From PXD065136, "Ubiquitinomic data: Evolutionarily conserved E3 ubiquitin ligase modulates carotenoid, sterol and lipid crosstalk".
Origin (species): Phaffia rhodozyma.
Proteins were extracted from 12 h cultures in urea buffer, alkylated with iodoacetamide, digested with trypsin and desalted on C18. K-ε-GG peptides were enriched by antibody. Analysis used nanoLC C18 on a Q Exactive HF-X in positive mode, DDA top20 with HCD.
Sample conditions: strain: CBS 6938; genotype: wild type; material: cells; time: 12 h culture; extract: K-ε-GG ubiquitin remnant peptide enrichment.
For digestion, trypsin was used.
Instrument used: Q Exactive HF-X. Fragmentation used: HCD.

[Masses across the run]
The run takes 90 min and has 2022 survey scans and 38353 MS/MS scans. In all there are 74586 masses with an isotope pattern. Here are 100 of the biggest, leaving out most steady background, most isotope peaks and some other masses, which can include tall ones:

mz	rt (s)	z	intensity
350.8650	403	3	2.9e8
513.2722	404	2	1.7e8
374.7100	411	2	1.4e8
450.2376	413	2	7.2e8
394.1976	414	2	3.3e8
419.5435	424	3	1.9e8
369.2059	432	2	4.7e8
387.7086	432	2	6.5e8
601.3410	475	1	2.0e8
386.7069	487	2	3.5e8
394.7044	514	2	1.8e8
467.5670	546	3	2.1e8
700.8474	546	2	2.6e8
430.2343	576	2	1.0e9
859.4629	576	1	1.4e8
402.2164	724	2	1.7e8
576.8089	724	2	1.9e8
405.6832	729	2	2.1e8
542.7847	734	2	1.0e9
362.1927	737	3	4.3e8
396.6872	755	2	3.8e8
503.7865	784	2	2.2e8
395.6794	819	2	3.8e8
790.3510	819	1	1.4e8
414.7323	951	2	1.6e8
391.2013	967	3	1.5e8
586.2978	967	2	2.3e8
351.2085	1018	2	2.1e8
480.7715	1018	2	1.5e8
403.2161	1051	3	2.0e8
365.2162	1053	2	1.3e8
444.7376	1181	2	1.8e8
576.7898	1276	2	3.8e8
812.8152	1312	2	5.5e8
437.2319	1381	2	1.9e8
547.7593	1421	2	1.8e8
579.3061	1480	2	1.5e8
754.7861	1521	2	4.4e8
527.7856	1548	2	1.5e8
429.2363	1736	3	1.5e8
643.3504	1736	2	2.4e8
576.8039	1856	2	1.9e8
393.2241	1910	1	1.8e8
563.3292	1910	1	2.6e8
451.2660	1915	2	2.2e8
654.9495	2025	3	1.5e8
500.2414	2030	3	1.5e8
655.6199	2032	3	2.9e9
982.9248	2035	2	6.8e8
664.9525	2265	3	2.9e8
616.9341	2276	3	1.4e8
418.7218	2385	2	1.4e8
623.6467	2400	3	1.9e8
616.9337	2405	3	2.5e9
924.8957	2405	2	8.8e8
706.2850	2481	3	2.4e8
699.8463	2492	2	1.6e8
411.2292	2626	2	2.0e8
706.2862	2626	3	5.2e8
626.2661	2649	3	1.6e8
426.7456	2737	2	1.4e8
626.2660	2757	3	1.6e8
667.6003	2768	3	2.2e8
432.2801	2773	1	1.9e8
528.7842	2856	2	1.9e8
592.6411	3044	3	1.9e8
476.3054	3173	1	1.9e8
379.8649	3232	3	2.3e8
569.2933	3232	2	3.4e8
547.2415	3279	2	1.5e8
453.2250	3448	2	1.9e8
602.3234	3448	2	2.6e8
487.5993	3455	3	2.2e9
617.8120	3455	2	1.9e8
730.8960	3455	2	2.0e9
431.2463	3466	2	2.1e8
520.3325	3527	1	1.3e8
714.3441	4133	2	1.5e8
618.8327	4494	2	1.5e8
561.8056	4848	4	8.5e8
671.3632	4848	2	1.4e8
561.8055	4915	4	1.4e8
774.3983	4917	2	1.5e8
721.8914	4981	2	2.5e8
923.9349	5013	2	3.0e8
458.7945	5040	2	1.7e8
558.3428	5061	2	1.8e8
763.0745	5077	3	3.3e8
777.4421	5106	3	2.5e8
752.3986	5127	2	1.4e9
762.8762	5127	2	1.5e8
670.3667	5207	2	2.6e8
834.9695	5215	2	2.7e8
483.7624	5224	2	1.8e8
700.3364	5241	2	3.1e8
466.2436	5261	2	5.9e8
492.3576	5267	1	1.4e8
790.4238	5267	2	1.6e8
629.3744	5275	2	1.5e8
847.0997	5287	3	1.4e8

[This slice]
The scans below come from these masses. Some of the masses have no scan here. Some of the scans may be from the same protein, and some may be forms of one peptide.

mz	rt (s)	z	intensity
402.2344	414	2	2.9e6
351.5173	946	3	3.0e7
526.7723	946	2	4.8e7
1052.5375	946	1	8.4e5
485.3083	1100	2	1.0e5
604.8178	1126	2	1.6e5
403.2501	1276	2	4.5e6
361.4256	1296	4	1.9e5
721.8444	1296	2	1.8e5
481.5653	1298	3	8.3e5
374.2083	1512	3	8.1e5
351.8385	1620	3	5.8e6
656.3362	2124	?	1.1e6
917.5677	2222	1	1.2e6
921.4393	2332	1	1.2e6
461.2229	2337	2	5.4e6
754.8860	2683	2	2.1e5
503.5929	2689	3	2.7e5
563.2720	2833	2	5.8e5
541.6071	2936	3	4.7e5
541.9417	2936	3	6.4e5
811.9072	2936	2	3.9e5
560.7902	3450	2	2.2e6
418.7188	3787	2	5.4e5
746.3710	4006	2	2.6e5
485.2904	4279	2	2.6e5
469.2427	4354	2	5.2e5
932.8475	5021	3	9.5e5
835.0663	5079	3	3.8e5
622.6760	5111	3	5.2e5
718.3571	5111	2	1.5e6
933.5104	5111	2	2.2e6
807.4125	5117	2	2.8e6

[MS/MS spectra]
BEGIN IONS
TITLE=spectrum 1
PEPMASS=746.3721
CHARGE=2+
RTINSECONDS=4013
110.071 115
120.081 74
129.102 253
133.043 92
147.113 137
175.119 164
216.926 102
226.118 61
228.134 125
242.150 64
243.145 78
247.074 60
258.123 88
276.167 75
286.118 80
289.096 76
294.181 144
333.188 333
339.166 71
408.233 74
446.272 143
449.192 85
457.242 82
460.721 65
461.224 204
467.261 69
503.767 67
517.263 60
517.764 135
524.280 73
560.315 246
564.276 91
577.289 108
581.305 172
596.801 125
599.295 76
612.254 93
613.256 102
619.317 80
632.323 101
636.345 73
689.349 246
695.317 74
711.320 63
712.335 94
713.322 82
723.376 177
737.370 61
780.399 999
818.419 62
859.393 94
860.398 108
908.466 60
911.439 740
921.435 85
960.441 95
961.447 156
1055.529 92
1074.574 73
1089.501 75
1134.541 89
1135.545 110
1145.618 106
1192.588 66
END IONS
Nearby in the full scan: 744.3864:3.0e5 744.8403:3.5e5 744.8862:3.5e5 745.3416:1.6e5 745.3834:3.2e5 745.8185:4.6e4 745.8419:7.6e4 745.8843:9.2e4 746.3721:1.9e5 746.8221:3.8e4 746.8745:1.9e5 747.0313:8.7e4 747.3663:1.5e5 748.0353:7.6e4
Labelled peaks: 175.119 [y1+ +R], 276.167 [y2+ +T], 333.188 [y3+ +G], 446.272 [y4+ +I], 560.315 [y5+ +N], 723.376 [y6+ +Y], 780.399 [y7+ +G], 911.439 [y8+ +M], 577.289 [y9++ +K[GG]], 339.166 [b3+ +[Gln->pyro-Glu]-QLN], 581.305 [b4+ +K[GG]], 564.276 [b4-NH3+], 695.317 [b5-NH3+], 737.370 [prec-H2O++], 228.134 [internal-LN]
Call: [Gln->pyro-Glu]-QLNK[GG]MGYNIGTR - confident
Protein: Trafficking protein particle complex subunit BET3 (A0A0F7SHX3, Phaffia rhodozyma)

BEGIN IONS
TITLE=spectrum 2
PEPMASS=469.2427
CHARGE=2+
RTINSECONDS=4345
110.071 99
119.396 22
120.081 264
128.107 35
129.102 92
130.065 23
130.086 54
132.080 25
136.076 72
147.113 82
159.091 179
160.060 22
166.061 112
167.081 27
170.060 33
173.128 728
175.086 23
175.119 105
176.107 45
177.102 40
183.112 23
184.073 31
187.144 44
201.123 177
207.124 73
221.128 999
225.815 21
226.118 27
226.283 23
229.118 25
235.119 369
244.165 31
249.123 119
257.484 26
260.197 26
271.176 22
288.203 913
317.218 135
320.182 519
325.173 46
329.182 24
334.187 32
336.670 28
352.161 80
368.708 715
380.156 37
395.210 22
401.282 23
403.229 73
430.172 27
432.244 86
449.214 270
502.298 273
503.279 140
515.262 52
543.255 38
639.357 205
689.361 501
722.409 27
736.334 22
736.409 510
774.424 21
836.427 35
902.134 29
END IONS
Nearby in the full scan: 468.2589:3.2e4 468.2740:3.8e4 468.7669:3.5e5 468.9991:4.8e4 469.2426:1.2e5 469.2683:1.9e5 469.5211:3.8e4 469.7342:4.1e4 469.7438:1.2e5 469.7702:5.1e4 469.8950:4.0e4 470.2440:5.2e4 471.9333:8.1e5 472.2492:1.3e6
Labelled peaks: 147.113 [y1+ +K], 260.197 [y2+ +L], 317.218 [y3+ +G], 432.244 [y4+ +D], 503.279 [y5+ +A], 689.361 [y6+ +W], 836.427 [y7+ +F], 249.123 [b2+ +TF], 129.102 [y1-H2O+], 130.086 [y1-NH3+], 336.670 [y6-NH3++], 221.128 [a2+], 430.172 [internal-WADG], 120.081 [imm F], 159.091 [imm W]
Call: TFWADGLK - confident
Protein: Translationally-controlled tumor protein homolog (A0A0F7SIL0, Phaffia rhodozyma)

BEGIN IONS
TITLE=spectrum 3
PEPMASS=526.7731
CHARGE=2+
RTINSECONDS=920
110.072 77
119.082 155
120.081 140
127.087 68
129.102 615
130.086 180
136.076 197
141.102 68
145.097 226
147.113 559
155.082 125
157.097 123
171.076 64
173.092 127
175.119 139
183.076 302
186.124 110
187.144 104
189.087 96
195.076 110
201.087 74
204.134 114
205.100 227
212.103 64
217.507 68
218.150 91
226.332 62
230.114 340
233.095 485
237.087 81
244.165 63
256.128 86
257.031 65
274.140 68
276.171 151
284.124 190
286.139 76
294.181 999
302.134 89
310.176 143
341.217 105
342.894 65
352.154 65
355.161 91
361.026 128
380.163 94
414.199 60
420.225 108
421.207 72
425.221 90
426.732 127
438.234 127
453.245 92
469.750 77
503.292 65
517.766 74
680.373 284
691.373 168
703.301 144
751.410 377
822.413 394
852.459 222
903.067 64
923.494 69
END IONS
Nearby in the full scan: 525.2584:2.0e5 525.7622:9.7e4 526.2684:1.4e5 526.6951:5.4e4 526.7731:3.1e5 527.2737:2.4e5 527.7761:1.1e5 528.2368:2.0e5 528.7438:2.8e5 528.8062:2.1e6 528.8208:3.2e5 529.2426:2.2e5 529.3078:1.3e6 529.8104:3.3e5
Labelled peaks: 147.113 [y1+ +K], 310.176 [y2+ +Y], 438.234 [y3+ +Q], 680.373 [y4+ +K[GG]], 751.410 [y5+ +A], 852.459 [y6+ +T], 426.732 [y6++], 923.494 [y7+ +A], 201.087 [b2+ +[Acetyl]-SA], 302.134 [b3+ +T], 129.102 [y1-H2O+], 130.086 [y1-NH3+], 420.225 [y3-H2O+], 421.207 [y3-NH3+], 453.245 [y7-H2O++], 183.076 [b2-H2O+], 284.124 [b3-H2O+], 355.161 [b4-H2O+], 173.092 [a2+], 274.140 [a3+], 517.766 [prec-H2O++], 136.076 [imm Y]
Call: [Acetyl]-SATAK[GG]QYK - confident
Protein: Trafficking protein particle complex subunit BET3 (A0A0F7SHX3, Phaffia rhodozyma)

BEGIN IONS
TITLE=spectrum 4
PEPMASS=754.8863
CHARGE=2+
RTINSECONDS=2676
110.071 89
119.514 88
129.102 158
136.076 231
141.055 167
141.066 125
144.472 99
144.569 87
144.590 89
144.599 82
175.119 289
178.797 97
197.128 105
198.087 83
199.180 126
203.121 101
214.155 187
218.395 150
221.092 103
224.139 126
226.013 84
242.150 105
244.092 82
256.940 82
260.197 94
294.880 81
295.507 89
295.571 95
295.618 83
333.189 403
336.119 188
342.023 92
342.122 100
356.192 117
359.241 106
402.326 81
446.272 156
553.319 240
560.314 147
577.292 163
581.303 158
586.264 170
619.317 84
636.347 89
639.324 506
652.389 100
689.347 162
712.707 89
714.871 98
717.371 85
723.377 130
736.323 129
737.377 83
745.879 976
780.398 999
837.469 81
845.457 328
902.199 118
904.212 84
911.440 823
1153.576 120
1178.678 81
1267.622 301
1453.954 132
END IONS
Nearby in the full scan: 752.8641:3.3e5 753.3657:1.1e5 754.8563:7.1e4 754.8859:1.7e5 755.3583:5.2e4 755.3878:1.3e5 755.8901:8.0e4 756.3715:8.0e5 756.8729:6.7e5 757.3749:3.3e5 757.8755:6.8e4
Against scan 1, this peptide measures about 17.03 Da heavier. Shared peaks include that scan's y1+, y3+, y4+, y5+, y6+, y7+, y8+ and y9++. Shifted by that mass: that scan's b3+ to 356.192.
Labelled peaks: 175.119 [y1+ +R], 333.189 [y3+ +GT], 446.272 [y4+ +I], 560.314 [y5+ +N], 723.377 [y6+ +Y], 780.398 [y7+ +G], 911.440 [y8+ +M], 1153.576 [y9+ +K[GG]], 577.292 [y9++], 1267.622 [y10+ +N], 242.150 [b2+ +QL], 356.192 [b3+ +N], 224.139 [b2-H2O+], 581.303 [b4-NH3+], 214.155 [a2+], 745.879 [prec-H2O++], 221.092 [internal-GY], 136.076 [imm Y]
Call: QLNK[GG]MGYNIGTR - confident
Protein: Trafficking protein particle complex subunit BET3 (A0A0F7SHX3, Phaffia rhodozyma)

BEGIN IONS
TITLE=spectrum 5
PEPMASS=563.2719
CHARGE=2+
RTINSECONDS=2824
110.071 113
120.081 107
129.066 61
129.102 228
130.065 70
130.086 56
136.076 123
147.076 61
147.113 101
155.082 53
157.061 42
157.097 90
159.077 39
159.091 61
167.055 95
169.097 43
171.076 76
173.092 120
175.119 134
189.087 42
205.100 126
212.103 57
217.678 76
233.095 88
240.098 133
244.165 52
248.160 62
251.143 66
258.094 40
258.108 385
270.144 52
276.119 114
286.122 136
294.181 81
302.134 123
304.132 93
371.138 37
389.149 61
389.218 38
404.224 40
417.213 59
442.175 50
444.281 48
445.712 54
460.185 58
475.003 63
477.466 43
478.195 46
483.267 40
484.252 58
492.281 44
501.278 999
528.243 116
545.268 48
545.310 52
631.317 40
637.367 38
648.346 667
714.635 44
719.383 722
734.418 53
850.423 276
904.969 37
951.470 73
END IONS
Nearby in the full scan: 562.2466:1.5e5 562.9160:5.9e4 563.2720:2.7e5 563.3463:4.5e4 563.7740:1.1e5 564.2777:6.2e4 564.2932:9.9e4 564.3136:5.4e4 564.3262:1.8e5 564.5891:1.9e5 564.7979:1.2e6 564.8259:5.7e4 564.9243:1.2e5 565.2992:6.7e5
Labelled peaks: 175.119 [y1+ +R], 404.224 [y4+ +TAG], 501.278 [y5+ +P], 251.143 [y5++], 648.346 [y6+ +F], 719.383 [y7+ +A], 850.423 [y8+ +M], 951.470 [y9+ +T], 276.119 [b3+ +SST], 478.195 [b5+ +MA], 483.267 [y5-H2O+], 484.252 [y5-NH3+], 631.317 [y6-NH3+], 157.061 [b2-H2O+], 258.108 [b3-H2O+], 389.149 [b4-H2O+], 460.185 [b5-H2O+], 147.076 [a2+], 129.066 [internal-AG], 155.082 [internal-TA-H2O], 171.076 [internal-ST-H2O], 173.092 [internal-TA], 189.087 [internal-ST], 205.100 [internal-TM-CO], 233.095 [internal-TM], 270.144 [internal-PTA], 286.122 [internal-TMA-H2O], 304.132 [internal-TMA], 417.213 [internal-AFPT], 120.081 [imm F]
Call: SSTMAFPTAGR - confident
Protein: Uncharacterized protein (A0A0F7SF53, Phaffia rhodozyma)

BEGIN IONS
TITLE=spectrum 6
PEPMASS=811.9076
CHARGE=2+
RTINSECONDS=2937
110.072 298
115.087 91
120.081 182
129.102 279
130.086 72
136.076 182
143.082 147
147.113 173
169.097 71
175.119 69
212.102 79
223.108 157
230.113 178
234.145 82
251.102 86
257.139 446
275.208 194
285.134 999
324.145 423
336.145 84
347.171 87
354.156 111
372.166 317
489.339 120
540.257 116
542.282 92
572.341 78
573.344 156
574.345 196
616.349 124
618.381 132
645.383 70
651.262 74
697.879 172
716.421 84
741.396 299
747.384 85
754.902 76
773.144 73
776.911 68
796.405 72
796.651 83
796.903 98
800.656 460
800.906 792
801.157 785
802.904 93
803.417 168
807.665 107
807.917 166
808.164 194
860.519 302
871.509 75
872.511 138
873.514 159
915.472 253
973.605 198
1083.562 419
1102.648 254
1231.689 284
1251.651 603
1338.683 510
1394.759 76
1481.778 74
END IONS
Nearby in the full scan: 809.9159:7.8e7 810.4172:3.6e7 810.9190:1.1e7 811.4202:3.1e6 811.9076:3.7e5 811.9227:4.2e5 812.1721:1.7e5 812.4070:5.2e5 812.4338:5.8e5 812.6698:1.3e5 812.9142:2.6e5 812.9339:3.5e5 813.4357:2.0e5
Labelled peaks: 175.119 [y1+ +R], 747.384 [y7+], 915.472 [y9+ +PA], 1083.562 [y11+ +PA], 542.282 [y11++], 1251.651 [y13+ +PA], 1338.683 [y14+ +S], 285.134 [b2+ +HF], 372.166 [b3+ +S], 540.257 [b5+ +PA], 354.156 [b3-H2O+], 257.139 [a2+], 802.904 [prec-H2O++], 110.072 [imm H], 120.081 [imm F]
Call: HFSPAPAPAPVSGMTR - probable
Protein: Uncharacterized protein (A0A0F7SF53, Phaffia rhodozyma)

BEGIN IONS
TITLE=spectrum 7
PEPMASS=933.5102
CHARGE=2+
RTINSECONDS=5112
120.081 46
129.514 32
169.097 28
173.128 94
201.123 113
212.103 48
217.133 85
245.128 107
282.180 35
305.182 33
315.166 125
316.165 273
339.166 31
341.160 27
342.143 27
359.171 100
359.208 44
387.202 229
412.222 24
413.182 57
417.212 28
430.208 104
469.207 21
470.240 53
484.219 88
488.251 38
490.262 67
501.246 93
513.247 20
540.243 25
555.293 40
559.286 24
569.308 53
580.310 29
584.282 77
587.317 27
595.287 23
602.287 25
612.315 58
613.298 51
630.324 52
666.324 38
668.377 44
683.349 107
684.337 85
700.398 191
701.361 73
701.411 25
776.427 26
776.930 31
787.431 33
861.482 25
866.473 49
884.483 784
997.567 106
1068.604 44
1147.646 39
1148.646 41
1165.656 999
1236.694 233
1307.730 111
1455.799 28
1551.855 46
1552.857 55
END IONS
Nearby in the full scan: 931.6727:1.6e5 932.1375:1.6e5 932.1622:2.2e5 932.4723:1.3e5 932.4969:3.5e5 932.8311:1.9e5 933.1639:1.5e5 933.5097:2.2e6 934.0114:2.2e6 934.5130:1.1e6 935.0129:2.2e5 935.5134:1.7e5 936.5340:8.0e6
Labelled peaks: 305.182 [y3+ +GTK], 490.262 [y5+ +GQ], 700.398 [y7+ +PL], 787.431 [y8+ +S], 884.483 [y9+ +P], 997.567 [y10+ +I], 1068.604 [y11+ +A], 1165.656 [y12+ +P], 1236.694 [y13+ +A], 1307.730 [y14+ +A], 1551.855 [y16+ +PF], 776.427 [y16++], 201.123 [b2+ +TV], 315.166 [b3+ +N], 412.222 [b4+ +P], 559.286 [b5+ +F], 630.324 [b6+ +A], 701.361 [b7+ +A], 866.473 [y9-H2O+], 1147.646 [y12-H2O+], 612.315 [b6-H2O+], 613.298 [b6-NH3+], 683.349 [b7-H2O+], 684.337 [b7-NH3+], 173.128 [a2+], 169.097 [internal-AP], 212.103 [internal-NP], 217.133 [internal-PF-CO], 245.128 [internal-PF], 282.180 [internal-PAI], 316.165 [internal-PFA], 359.171 [internal-NPF], 387.202 [internal-PFAA], 430.208 [internal-NPFA], 555.293 [internal-PFAAPA], 580.310 [internal-PSPLGQ], 120.081 [imm F], 776.930 [y16++ isotope], 1148.646 [y12-H2O+ isotope], 1552.857 [y16+ isotope]
Call: TVNPFAAPAIPSPLGQGTK - confident
Protein: Uncharacterized protein (A0A0F7SF53, Phaffia rhodozyma)

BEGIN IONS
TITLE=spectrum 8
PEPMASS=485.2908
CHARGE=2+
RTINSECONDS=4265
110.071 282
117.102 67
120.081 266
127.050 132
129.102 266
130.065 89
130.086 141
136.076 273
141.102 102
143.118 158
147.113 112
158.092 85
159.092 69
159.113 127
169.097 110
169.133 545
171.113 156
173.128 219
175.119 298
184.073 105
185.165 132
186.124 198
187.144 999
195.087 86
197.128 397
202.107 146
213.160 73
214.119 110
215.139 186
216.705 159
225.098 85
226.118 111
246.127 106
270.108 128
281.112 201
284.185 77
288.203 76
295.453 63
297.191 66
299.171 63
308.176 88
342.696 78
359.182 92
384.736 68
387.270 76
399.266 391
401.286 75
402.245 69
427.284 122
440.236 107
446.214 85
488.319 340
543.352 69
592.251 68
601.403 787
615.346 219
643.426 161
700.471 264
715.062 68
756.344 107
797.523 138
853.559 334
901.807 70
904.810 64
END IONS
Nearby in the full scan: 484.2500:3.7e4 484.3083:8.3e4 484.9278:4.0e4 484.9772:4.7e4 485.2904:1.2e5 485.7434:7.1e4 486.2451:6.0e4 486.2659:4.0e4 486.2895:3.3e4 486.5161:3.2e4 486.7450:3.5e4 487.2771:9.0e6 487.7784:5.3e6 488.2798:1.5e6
Labelled peaks: 175.119 [y1+ +R], 288.203 [y2+ +L], 387.270 [y3+ +V], 488.319 [y4+ +T], 601.403 [y5+ +L], 700.471 [y6+ +V], 797.523 [y7+ +P], 399.266 [y7++], 270.108 [b3+ +GDP], 158.092 [y1-NH3+]
Call: GDPVLTVLR - confident
Protein: Ribosomal protein L9/RNase H1, N-terminal (A0A0F7SKF5, Phaffia rhodozyma)

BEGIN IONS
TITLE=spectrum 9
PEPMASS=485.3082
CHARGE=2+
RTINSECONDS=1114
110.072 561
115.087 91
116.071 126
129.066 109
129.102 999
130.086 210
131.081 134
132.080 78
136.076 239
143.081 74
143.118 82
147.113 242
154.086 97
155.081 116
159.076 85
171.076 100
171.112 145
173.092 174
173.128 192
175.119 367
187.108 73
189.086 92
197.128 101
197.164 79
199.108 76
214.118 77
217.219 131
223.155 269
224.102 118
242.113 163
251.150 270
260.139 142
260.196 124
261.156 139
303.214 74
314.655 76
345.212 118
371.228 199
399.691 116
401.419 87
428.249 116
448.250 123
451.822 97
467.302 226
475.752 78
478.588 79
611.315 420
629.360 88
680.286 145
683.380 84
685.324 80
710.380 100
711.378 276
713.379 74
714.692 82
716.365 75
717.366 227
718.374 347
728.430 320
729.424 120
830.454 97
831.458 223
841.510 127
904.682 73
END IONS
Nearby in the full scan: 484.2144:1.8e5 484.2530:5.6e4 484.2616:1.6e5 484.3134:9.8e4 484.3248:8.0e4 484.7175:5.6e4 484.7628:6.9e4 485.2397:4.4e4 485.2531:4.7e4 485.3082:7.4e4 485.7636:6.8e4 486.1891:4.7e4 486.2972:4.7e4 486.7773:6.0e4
Labelled peaks: 147.113 [y1+ +K], 345.212 [y3+ +PT], 629.360 [y6+ +VAN], 728.430 [y7+ +V], 841.510 [y8+ +I], 129.102 [y1-H2O+], 130.086 [y1-NH3+]
Call: KIVVANPTK - probable
Protein: Ribosomal protein L9/RNase H1, N-terminal (A0A0F7SKF5, Phaffia rhodozyma)

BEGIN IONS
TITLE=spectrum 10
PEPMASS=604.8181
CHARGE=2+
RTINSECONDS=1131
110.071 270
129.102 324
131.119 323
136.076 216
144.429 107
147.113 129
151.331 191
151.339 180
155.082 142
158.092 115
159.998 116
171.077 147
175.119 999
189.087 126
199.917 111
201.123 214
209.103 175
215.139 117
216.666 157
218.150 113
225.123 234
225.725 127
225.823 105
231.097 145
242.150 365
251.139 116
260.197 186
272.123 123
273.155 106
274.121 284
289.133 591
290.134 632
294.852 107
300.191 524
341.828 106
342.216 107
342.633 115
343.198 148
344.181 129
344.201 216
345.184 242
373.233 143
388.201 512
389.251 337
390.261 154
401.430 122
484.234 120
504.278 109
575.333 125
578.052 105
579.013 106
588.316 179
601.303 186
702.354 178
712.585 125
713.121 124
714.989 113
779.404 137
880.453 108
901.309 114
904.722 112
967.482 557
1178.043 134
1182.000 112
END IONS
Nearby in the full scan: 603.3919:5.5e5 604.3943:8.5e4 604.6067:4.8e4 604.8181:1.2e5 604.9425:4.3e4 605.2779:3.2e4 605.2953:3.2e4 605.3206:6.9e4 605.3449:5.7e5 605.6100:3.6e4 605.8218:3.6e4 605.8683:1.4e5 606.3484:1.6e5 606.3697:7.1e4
Labelled peaks: 147.113 [y1+ +K], 389.251 [y2+ +K[GG]], 504.278 [y3+ +D], 779.404 [y5+ +QF], 880.453 [y6+ +T], 967.482 [y7+ +S], 242.150 [b2+ +LQ], 129.102 [y1-H2O+], 225.123 [b2-NH3+]
Call: LQSTQFDK[GG]K - confident
Protein: Translationally-controlled tumor protein homolog (A0A0F7SIL0, Phaffia rhodozyma)

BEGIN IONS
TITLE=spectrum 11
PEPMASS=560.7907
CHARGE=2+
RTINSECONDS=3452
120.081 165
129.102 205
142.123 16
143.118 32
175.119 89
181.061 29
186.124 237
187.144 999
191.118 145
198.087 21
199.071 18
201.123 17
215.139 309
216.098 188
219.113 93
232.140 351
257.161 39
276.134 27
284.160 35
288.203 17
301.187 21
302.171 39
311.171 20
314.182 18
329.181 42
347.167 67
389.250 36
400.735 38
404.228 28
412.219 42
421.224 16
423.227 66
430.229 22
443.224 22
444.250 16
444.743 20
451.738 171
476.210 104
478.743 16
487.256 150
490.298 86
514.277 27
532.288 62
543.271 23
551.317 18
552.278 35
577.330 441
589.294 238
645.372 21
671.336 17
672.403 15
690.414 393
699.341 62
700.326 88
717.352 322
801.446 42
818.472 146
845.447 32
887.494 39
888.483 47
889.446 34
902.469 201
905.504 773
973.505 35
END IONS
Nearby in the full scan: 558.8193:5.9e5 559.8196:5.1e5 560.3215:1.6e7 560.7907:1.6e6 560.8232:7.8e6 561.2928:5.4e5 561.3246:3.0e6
Labelled peaks: 175.119 [y1+ +R], 232.140 [y2+ +G], 186.124 [b2+ +KG], 671.336 [b6+], 889.446 [b8+ +AF], 552.278 [prec-NH3++], 120.081 [imm F]
Call: KGENLEAFGR - unlikely
Protein: Uncharacterized protein (A0A0F7SEE2, Phaffia rhodozyma), if the peptide is right
Further peaks fit a co-eluting peptide: TLSQLSTTLR [z=2] - 215.139 [b2+], 288.203 [y2+], 302.171 [b3+], 389.250 [y3+], 430.229 [b4+], 490.298 [y4+], 577.330 [y5+], 690.414 [y6+], 818.472 [y7+], 905.504 [y8+]

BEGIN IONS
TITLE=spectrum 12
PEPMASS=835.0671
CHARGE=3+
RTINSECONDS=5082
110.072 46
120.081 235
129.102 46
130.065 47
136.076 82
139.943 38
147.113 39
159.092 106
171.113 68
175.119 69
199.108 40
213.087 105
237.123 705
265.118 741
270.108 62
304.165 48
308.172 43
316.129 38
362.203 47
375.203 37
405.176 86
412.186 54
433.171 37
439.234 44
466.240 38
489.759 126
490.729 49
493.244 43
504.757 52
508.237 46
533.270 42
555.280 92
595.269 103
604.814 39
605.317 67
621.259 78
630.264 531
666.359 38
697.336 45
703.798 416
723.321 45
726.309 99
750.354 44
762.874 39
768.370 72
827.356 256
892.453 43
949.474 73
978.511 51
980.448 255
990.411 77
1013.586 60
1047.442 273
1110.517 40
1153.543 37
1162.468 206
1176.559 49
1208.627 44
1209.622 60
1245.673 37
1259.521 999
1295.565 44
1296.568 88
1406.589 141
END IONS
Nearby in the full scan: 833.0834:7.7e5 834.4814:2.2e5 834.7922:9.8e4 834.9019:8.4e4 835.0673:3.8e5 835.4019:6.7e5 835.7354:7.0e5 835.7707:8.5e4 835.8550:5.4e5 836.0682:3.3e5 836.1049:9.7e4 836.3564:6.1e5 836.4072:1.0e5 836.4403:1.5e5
Labelled peaks: 147.113 [y1+ +K], 362.203 [y3+ +SQ], 493.244 [y4+ +M], 697.336 [y6+ +GF], 768.370 [y7+ +A], 980.448 [y9+ +PD], 490.729 [y9++], 1295.565 [y11+ +WE], 199.108 [b2+ +TP], 978.511 [b11+], 489.759 [b11++], 555.280 [b12++ +M], 1208.627 [b13+ +V], 604.814 [b13++], 129.102 [y1-H2O+], 750.354 [y7-H2O+], 605.317 [b7-H2O+], 171.113 [a2+], 120.081 [imm F], 159.092 [imm W], 1209.622 [b13+ isotope]
Call: TPGGGRPGLGQMVWEPDAGFMSQK - probable
Protein: Uncharacterized protein (A0A0F7SF53, Phaffia rhodozyma)
Further peaks fit a co-eluting peptide: TYFPDGYTMSMAMR [z=2] - 175.119 [y1+], 265.118 [b2+], 412.186 [b3+], 508.237 [y4+], 595.269 [y5+], 726.309 [y6+], 827.356 [y7+], 1047.442 [y9+], 1162.468 [y10+], 1259.521 [y11+], 1406.589 [y12+]

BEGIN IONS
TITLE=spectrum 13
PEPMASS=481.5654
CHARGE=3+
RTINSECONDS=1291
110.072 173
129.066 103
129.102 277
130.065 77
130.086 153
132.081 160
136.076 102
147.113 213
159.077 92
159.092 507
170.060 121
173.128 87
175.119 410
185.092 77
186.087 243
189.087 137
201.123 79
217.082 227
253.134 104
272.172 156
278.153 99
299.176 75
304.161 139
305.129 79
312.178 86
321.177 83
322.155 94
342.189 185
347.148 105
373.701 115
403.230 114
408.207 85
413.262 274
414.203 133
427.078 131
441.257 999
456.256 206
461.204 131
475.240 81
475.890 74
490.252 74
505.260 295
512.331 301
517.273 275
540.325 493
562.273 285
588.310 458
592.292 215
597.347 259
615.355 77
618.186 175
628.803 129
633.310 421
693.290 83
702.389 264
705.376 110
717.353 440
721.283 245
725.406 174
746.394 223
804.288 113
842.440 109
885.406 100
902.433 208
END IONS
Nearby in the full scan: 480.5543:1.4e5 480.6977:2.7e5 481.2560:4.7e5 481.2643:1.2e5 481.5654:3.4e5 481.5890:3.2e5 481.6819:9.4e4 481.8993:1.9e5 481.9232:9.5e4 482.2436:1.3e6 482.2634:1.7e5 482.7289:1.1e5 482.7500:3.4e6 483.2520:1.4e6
Labelled peaks: 147.113 [y1+ +K], 321.177 [y3+ +SS], 408.207 [y4+ +S], 505.260 [y5+ +P], 253.134 [y5++], 592.292 [y6+ +S], 705.376 [y7+ +L], 842.440 [y8+ +H], 490.252 [y9++ +H], 628.803 [y11++ +YN], 129.102 [y1-H2O+], 130.086 [y1-NH3+], 721.283 [b5-NH3+], 461.204 [b7-NH3++], 322.155 [a2+], 475.890 [prec-NH3+++], 110.072 [imm H], 136.076 [imm Y], 159.092 [imm W]
Call: WYNHHLSPSSSK - confident
Protein: Ribosomal RNA-processing protein 44 (A0A0F7STU8, Phaffia rhodozyma)
Further peaks fit a co-eluting peptide: TDLASYHR [z=2] - 175.119 [y1+], 217.082 [b2+], 312.178 [y2+], 475.240 [y3+], 562.273 [y4+], 633.310 [y5+], 746.394 [y6+]

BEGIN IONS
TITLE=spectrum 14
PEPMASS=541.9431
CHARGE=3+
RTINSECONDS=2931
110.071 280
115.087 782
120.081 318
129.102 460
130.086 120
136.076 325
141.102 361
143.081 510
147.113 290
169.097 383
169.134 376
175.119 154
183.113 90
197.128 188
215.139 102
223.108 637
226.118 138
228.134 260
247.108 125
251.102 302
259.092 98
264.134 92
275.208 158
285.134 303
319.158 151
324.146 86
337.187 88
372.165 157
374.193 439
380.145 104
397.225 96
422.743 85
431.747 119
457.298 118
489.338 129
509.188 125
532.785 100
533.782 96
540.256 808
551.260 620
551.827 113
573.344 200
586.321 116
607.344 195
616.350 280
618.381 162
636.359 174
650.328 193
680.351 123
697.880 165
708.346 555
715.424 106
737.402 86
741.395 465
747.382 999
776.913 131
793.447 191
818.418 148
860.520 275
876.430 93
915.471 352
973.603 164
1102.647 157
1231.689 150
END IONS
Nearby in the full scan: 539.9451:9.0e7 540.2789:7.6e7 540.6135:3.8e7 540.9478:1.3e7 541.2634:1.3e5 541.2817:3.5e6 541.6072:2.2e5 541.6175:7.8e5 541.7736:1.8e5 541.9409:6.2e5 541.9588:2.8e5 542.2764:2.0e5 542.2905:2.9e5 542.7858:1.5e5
Labelled peaks: 175.119 [y1+ +R], 551.260 [y5+], 650.328 [y6+ +V], 747.382 [y7+ +P], 374.193 [y7++], 818.418 [y8+ +A], 915.471 [y9+ +P], 285.134 [b2+ +HF], 372.165 [b3+ +S], 540.256 [b5+ +PA], 319.158 [b6++ +P], 708.346 [b7+ +A], 876.430 [b9+ +PA], 680.351 [a7+], 337.187 [internal-PAPA], 110.071 [imm H], 120.081 [imm F]
Call: HFSPAPAPAPVSGMTR isolated at M+1 - confident
Protein: Uncharacterized protein (A0A0F7SF53, Phaffia rhodozyma)

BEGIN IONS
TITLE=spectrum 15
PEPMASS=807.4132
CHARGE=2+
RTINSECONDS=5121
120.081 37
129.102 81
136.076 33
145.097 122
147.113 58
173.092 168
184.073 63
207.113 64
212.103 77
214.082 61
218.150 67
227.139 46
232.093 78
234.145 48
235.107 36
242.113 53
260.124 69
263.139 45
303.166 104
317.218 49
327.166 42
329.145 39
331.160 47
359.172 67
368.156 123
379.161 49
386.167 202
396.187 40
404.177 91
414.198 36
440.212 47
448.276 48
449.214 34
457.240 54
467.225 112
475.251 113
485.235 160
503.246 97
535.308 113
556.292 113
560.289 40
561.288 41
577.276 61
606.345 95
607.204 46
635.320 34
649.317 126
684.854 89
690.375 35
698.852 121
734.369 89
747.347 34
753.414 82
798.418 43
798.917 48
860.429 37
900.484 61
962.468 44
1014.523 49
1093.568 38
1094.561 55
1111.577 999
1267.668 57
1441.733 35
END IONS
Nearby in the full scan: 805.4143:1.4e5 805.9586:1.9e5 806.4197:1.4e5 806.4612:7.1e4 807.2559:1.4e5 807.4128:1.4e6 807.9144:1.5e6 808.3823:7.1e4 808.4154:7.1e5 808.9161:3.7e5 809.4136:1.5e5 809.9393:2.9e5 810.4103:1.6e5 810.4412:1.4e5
Labelled peaks: 147.113 [y1+ +K], 234.145 [y2+ +S], 448.276 [y4+ +TL], 535.308 [y5+ +S], 606.345 [y6+ +A], 753.414 [y7+ +F], 900.484 [y8+ +F], 1014.523 [y9+ +N], 1111.577 [y10+ +P], 556.292 [y10++], 1267.668 [y12+ +GV], 1441.733 [y14+ +SS], 173.092 [b2+ +TA], 260.124 [b3+ +S], 404.177 [b5+ +SG], 503.246 [b6+ +V], 129.102 [y1-H2O+], 1093.568 [y10-H2O+], 1094.561 [y10-NH3+], 242.113 [b3-H2O+], 329.145 [b4-H2O+], 386.167 [b5-H2O+], 485.235 [b6-H2O+], 145.097 [a2+], 475.251 [a6+], 212.103 [internal-PN], 214.082 [internal-SSG-H2O], 232.093 [internal-SSG], 331.160 [internal-SSGV], 359.172 [internal-PNF], 577.276 [internal-PNFFA], 120.081 [imm F]
Call: TASSGVPNFFASTLSK - confident
Protein: Uncharacterized protein (A0A0F7SF53, Phaffia rhodozyma)

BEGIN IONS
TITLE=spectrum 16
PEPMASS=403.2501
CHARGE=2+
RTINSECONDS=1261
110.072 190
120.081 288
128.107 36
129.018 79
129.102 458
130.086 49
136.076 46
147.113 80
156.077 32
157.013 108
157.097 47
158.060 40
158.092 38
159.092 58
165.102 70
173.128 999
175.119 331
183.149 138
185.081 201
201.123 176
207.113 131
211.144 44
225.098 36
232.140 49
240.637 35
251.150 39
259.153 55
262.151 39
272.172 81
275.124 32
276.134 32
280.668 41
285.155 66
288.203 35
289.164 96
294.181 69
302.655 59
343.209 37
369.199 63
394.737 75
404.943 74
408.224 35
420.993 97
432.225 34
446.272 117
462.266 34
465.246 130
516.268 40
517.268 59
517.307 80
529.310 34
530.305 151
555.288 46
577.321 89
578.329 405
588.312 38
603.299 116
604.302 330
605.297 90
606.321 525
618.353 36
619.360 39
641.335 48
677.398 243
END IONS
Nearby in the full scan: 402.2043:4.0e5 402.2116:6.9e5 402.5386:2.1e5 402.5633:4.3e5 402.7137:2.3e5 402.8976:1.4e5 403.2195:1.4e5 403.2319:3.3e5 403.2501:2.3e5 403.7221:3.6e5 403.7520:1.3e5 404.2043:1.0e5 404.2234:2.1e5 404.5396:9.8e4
Labelled peaks: 147.113 [y1+ +K], 294.181 [y2+ +F], 408.224 [y3+ +N], 465.246 [y4+ +G], 578.329 [y5+ +L], 677.398 [y6+ +V], 129.102 [y1-H2O+], 130.086 [y1-NH3+], 211.144 [b2-NH3+], 394.737 [prec-NH3++], 120.081 [imm F]
Call: KVLGNFK - confident
Protein: Translationally-controlled tumor protein homolog (A0A0F7SIL0, Phaffia rhodozyma)

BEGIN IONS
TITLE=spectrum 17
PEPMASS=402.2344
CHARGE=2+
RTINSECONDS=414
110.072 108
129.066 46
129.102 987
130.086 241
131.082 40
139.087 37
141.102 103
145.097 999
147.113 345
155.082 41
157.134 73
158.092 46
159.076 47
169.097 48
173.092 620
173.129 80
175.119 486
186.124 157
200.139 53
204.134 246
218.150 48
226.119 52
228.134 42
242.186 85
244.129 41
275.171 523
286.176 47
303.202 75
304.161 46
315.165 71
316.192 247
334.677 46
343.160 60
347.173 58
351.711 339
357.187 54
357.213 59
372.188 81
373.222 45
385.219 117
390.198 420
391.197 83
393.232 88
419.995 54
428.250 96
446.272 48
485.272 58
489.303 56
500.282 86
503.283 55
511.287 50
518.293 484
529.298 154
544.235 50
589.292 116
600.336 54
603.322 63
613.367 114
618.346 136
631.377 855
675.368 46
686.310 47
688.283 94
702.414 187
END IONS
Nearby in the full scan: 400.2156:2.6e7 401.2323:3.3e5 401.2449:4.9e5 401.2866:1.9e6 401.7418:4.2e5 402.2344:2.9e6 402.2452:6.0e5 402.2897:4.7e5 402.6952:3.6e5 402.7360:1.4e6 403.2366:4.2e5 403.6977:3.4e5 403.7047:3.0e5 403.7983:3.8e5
Labelled peaks: 147.113 [y1+ +K], 204.134 [y2+ +G], 275.171 [y3+ +A], 390.198 [y4+ +D], 518.293 [y5+ +K], 631.377 [y6+ +L], 316.192 [y6++], 702.414 [y7+ +A], 351.711 [y7++], 173.092 [b2+ +TA], 286.176 [b3+ +L], 529.298 [b5+ +KD], 600.336 [b6+ +A], 129.102 [y1-H2O+], 130.086 [y1-NH3+], 186.124 [y2-H2O+], 372.188 [y4-H2O+], 500.282 [y5-H2O+], 613.367 [y6-H2O+], 155.082 [b2-H2O+], 511.287 [b5-H2O+], 145.097 [a2+], 393.232 [prec-H2O++], 129.066 [internal-AG], 242.186 [internal-LK], 244.129 [internal-KD], 315.165 [internal-KDA], 357.213 [internal-LKD], 428.250 [internal-ALKD]
Call: TALKDAGK - confident
Protein: Translationally-controlled tumor protein homolog (A0A0F7SIL0, Phaffia rhodozyma)

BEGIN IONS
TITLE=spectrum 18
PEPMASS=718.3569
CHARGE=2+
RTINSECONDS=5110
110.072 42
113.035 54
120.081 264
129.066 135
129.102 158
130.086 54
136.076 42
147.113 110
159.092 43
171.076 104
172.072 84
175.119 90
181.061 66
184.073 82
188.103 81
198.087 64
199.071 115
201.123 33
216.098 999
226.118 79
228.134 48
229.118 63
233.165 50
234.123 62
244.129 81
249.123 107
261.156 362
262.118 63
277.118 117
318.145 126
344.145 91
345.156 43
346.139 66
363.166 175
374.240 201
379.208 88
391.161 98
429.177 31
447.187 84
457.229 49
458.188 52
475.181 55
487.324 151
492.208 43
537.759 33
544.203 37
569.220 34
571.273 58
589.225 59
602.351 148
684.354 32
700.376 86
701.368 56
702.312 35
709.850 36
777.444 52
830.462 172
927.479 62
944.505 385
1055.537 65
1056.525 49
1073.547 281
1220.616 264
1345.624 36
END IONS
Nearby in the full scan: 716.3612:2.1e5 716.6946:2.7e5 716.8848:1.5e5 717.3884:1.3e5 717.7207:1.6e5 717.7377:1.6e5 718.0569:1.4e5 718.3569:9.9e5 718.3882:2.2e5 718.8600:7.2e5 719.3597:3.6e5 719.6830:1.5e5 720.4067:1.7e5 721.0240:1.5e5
Labelled peaks: 147.113 [y1+ +K], 261.156 [y2+ +N], 374.240 [y3+ +L], 487.324 [y4+ +L], 602.351 [y5+ +D], 830.462 [y7+ +LD], 944.505 [y8+ +N], 1073.547 [y9+ +E], 1220.616 [y10+ +F], 216.098 [b2+ +TN], 363.166 [b3+ +F], 492.208 [b4+ +E], 129.102 [y1-H2O+], 130.086 [y1-NH3+], 244.129 [y2-NH3+], 927.479 [y8-NH3+], 1055.537 [y9-H2O+], 1056.525 [y9-NH3+], 198.087 [b2-H2O+], 199.071 [b2-NH3+], 345.156 [b3-H2O+], 346.139 [b3-NH3+], 475.181 [b4-NH3+], 589.225 [b5-NH3+], 702.312 [b6-NH3+], 188.103 [a2+], 709.850 [prec-NH3++], 201.123 [internal-LD-CO], 228.134 [internal-NL], 229.118 [internal-LD], 234.123 [internal-NF-CO], 249.123 [internal-FE-CO], 262.118 [internal-NF], 277.118 [internal-FE], 344.145 [internal-LDD], 391.161 [internal-NFE], 457.229 [internal-LDDL], 458.188 [internal-NLDD], 120.081 [imm F]
Call: TNFENLDDLLNK - confident
Protein: Ribosomal RNA-processing protein 44 (A0A0F7STU8, Phaffia rhodozyma)

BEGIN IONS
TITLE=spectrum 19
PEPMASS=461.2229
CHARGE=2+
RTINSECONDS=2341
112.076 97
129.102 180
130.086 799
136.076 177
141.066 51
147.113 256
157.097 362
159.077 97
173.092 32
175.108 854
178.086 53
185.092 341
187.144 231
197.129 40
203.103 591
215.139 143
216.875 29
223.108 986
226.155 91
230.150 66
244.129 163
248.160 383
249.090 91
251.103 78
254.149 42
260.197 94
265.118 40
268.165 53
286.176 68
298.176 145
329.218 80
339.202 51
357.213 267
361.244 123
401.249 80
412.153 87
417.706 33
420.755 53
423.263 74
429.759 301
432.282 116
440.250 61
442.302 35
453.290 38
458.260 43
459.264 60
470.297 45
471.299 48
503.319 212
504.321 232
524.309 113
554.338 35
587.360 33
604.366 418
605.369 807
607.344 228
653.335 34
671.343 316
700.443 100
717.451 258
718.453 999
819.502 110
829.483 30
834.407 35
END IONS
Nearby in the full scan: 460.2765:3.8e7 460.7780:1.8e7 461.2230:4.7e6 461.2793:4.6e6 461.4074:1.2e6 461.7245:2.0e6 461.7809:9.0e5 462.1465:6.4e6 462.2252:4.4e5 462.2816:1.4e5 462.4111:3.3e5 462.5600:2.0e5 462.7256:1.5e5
Labelled peaks: 147.113 [y1+ +K], 260.197 [y2+ +L], 423.263 [y3+ +Y], 524.309 [y4+ +T], 671.343 [y5+ +M[Oxidation]], 834.407 [y6+ +Y], 417.706 [y6++], 251.103 [b2+ +SY], 129.102 [y1-H2O+], 130.086 [y1-NH3+], 607.344 [y5-CH4SO+], 653.335 [y5-H2O+], 223.108 [a2+], 412.153 [internal-YM[Oxidation]T], 136.076 [imm Y]
Call: SYM[Oxidation]TYLK - confident
Protein: Translationally-controlled tumor protein homolog (A0A0F7SIL0, Phaffia rhodozyma)

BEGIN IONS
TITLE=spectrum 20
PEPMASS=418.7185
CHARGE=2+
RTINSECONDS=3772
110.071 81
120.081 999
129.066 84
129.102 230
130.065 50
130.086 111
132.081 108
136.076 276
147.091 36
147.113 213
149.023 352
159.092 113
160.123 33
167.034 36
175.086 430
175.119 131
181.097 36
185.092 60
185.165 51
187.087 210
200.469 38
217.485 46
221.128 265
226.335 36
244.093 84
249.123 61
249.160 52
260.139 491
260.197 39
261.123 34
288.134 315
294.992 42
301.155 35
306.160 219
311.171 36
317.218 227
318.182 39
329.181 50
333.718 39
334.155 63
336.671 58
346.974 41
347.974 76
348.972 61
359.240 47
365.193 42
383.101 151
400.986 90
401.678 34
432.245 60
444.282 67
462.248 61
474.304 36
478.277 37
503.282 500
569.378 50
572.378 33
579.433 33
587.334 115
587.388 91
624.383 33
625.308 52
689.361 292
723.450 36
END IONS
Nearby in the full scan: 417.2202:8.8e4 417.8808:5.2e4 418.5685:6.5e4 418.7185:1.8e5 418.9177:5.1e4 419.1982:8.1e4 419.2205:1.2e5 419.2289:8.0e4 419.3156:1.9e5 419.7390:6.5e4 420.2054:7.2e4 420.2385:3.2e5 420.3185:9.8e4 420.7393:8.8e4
Relative to scan 2, this peptide measures about 101.05 Da lighter. The peaks in common include that scan's y1+, y2+, y3+, y4+, y5+ and y6+.
Labelled peaks: 147.113 [y1+ +K], 260.197 [y2+ +L], 317.218 [y3+ +G], 432.245 [y4+ +D], 503.282 [y5+ +A], 689.361 [y6+ +W], 334.155 [b2+ +FW], 129.102 [y1-H2O+], 130.086 [y1-NH3+], 336.671 [y6-NH3++], 306.160 [a2+], 244.093 [internal-ADG], 120.081 [imm F], 159.092 [imm W]
Call: FWADGLK - confident
Protein: Translationally-controlled tumor protein homolog (A0A0F7SIL0, Phaffia rhodozyma)

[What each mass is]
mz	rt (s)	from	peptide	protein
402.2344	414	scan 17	TALKDAGK	Translationally-controlled tumor protein homolog (A0A0F7SIL0)
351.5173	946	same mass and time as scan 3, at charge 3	[Acetyl]-SATAK[GG]QYK	Trafficking protein particle complex subunit BET3 (A0A0F7SHX3)
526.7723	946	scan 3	[Acetyl]-SATAK[GG]QYK	Trafficking protein particle complex subunit BET3 (A0A0F7SHX3)
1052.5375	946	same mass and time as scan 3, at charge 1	[Acetyl]-SATAK[GG]QYK	Trafficking protein particle complex subunit BET3 (A0A0F7SHX3)
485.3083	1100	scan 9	KIVVANPTK	Ribosomal protein L9/RNase H1, N-terminal (A0A0F7SKF5)
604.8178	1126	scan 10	LQSTQFDK[GG]K	Translationally-controlled tumor protein homolog (A0A0F7SIL0)
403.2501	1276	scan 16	KVLGNFK	Translationally-controlled tumor protein homolog (A0A0F7SIL0)
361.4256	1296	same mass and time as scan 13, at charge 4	WYNHHLSPSSSK	Ribosomal RNA-processing protein 44 (A0A0F7STU8)
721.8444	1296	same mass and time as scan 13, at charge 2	WYNHHLSPSSSK	Ribosomal RNA-processing protein 44 (A0A0F7STU8)
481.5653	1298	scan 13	WYNHHLSPSSSK	Ribosomal RNA-processing protein 44 (A0A0F7STU8)
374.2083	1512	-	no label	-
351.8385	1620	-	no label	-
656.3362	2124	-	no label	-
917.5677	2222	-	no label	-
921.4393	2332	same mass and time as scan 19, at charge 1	SYM[Oxidation]TYLK	Translationally-controlled tumor protein homolog (A0A0F7SIL0)
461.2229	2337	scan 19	SYM[Oxidation]TYLK	Translationally-controlled tumor protein homolog (A0A0F7SIL0)
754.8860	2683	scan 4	QLNK[GG]MGYNIGTR	Trafficking protein particle complex subunit BET3 (A0A0F7SHX3)
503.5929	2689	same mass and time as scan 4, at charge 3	QLNK[GG]MGYNIGTR	Trafficking protein particle complex subunit BET3 (A0A0F7SHX3)
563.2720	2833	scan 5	SSTMAFPTAGR	Uncharacterized protein (A0A0F7SF53)
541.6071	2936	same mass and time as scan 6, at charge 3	HFSPAPAPAPVSGMTR	Uncharacterized protein (A0A0F7SF53)
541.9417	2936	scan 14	HFSPAPAPAPVSGMTR isolated at M+1	Uncharacterized protein (A0A0F7SF53)
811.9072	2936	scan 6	HFSPAPAPAPVSGMTR	Uncharacterized protein (A0A0F7SF53)
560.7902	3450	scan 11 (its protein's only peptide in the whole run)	KGENLEAFGR (only a guess)	Uncharacterized protein (A0A0F7SEE2), if the peptide is right (rests on one peptide)
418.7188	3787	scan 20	FWADGLK	Translationally-controlled tumor protein homolog (A0A0F7SIL0)
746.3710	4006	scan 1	[Gln->pyro-Glu]-QLNK[GG]MGYNIGTR	Trafficking protein particle complex subunit BET3 (A0A0F7SHX3)
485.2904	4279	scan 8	GDPVLTVLR	Ribosomal protein L9/RNase H1, N-terminal (A0A0F7SKF5)
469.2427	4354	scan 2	TFWADGLK	Translationally-controlled tumor protein homolog (A0A0F7SIL0)
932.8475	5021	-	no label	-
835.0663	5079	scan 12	TPGGGRPGLGQMVWEPDAGFMSQK	Uncharacterized protein (A0A0F7SF53)
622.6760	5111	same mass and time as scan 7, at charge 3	TVNPFAAPAIPSPLGQGTK	Uncharacterized protein (A0A0F7SF53)
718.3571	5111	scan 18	TNFENLDDLLNK	Ribosomal RNA-processing protein 44 (A0A0F7STU8)
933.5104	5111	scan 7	TVNPFAAPAIPSPLGQGTK	Uncharacterized protein (A0A0F7SF53)
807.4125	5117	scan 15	TASSGVPNFFASTLSK	Uncharacterized protein (A0A0F7SF53)

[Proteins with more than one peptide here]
- Scans 1, 3 and 4: 2 peptides of Trafficking protein particle complex subunit BET3 (A0A0F7SHX3, Phaffia rhodozyma). These scans cover residues 2-9 and 51-62 of its 194 residues.
- Scans 2, 10, 16, 17, 19 and 20: 6 peptides of Translationally-controlled tumor protein homolog (A0A0F7SIL0, Phaffia rhodozyma). These scans cover residues 73-88, 96-103, 121-127 and 158-165 of its 169 residues.
- Scans 5, 6, 7, 12, 14 and 15: 5 peptides of Uncharacterized protein (A0A0F7SF53, Phaffia rhodozyma). These scans cover residues 203-229, 324-347, 671-689 and 737-752 of its 1421 residues.
- Scans 8 and 9: 2 peptides of Ribosomal protein L9/RNase H1, N-terminal (A0A0F7SKF5, Phaffia rhodozyma). These scans cover residues 26-34 and 109-117 of its 145 residues.
- Scans 13 and 18: 2 peptides of Ribosomal RNA-processing protein 44 (A0A0F7STU8, Phaffia rhodozyma). These scans cover residues 169-180 and 752-763 of its 1019 residues.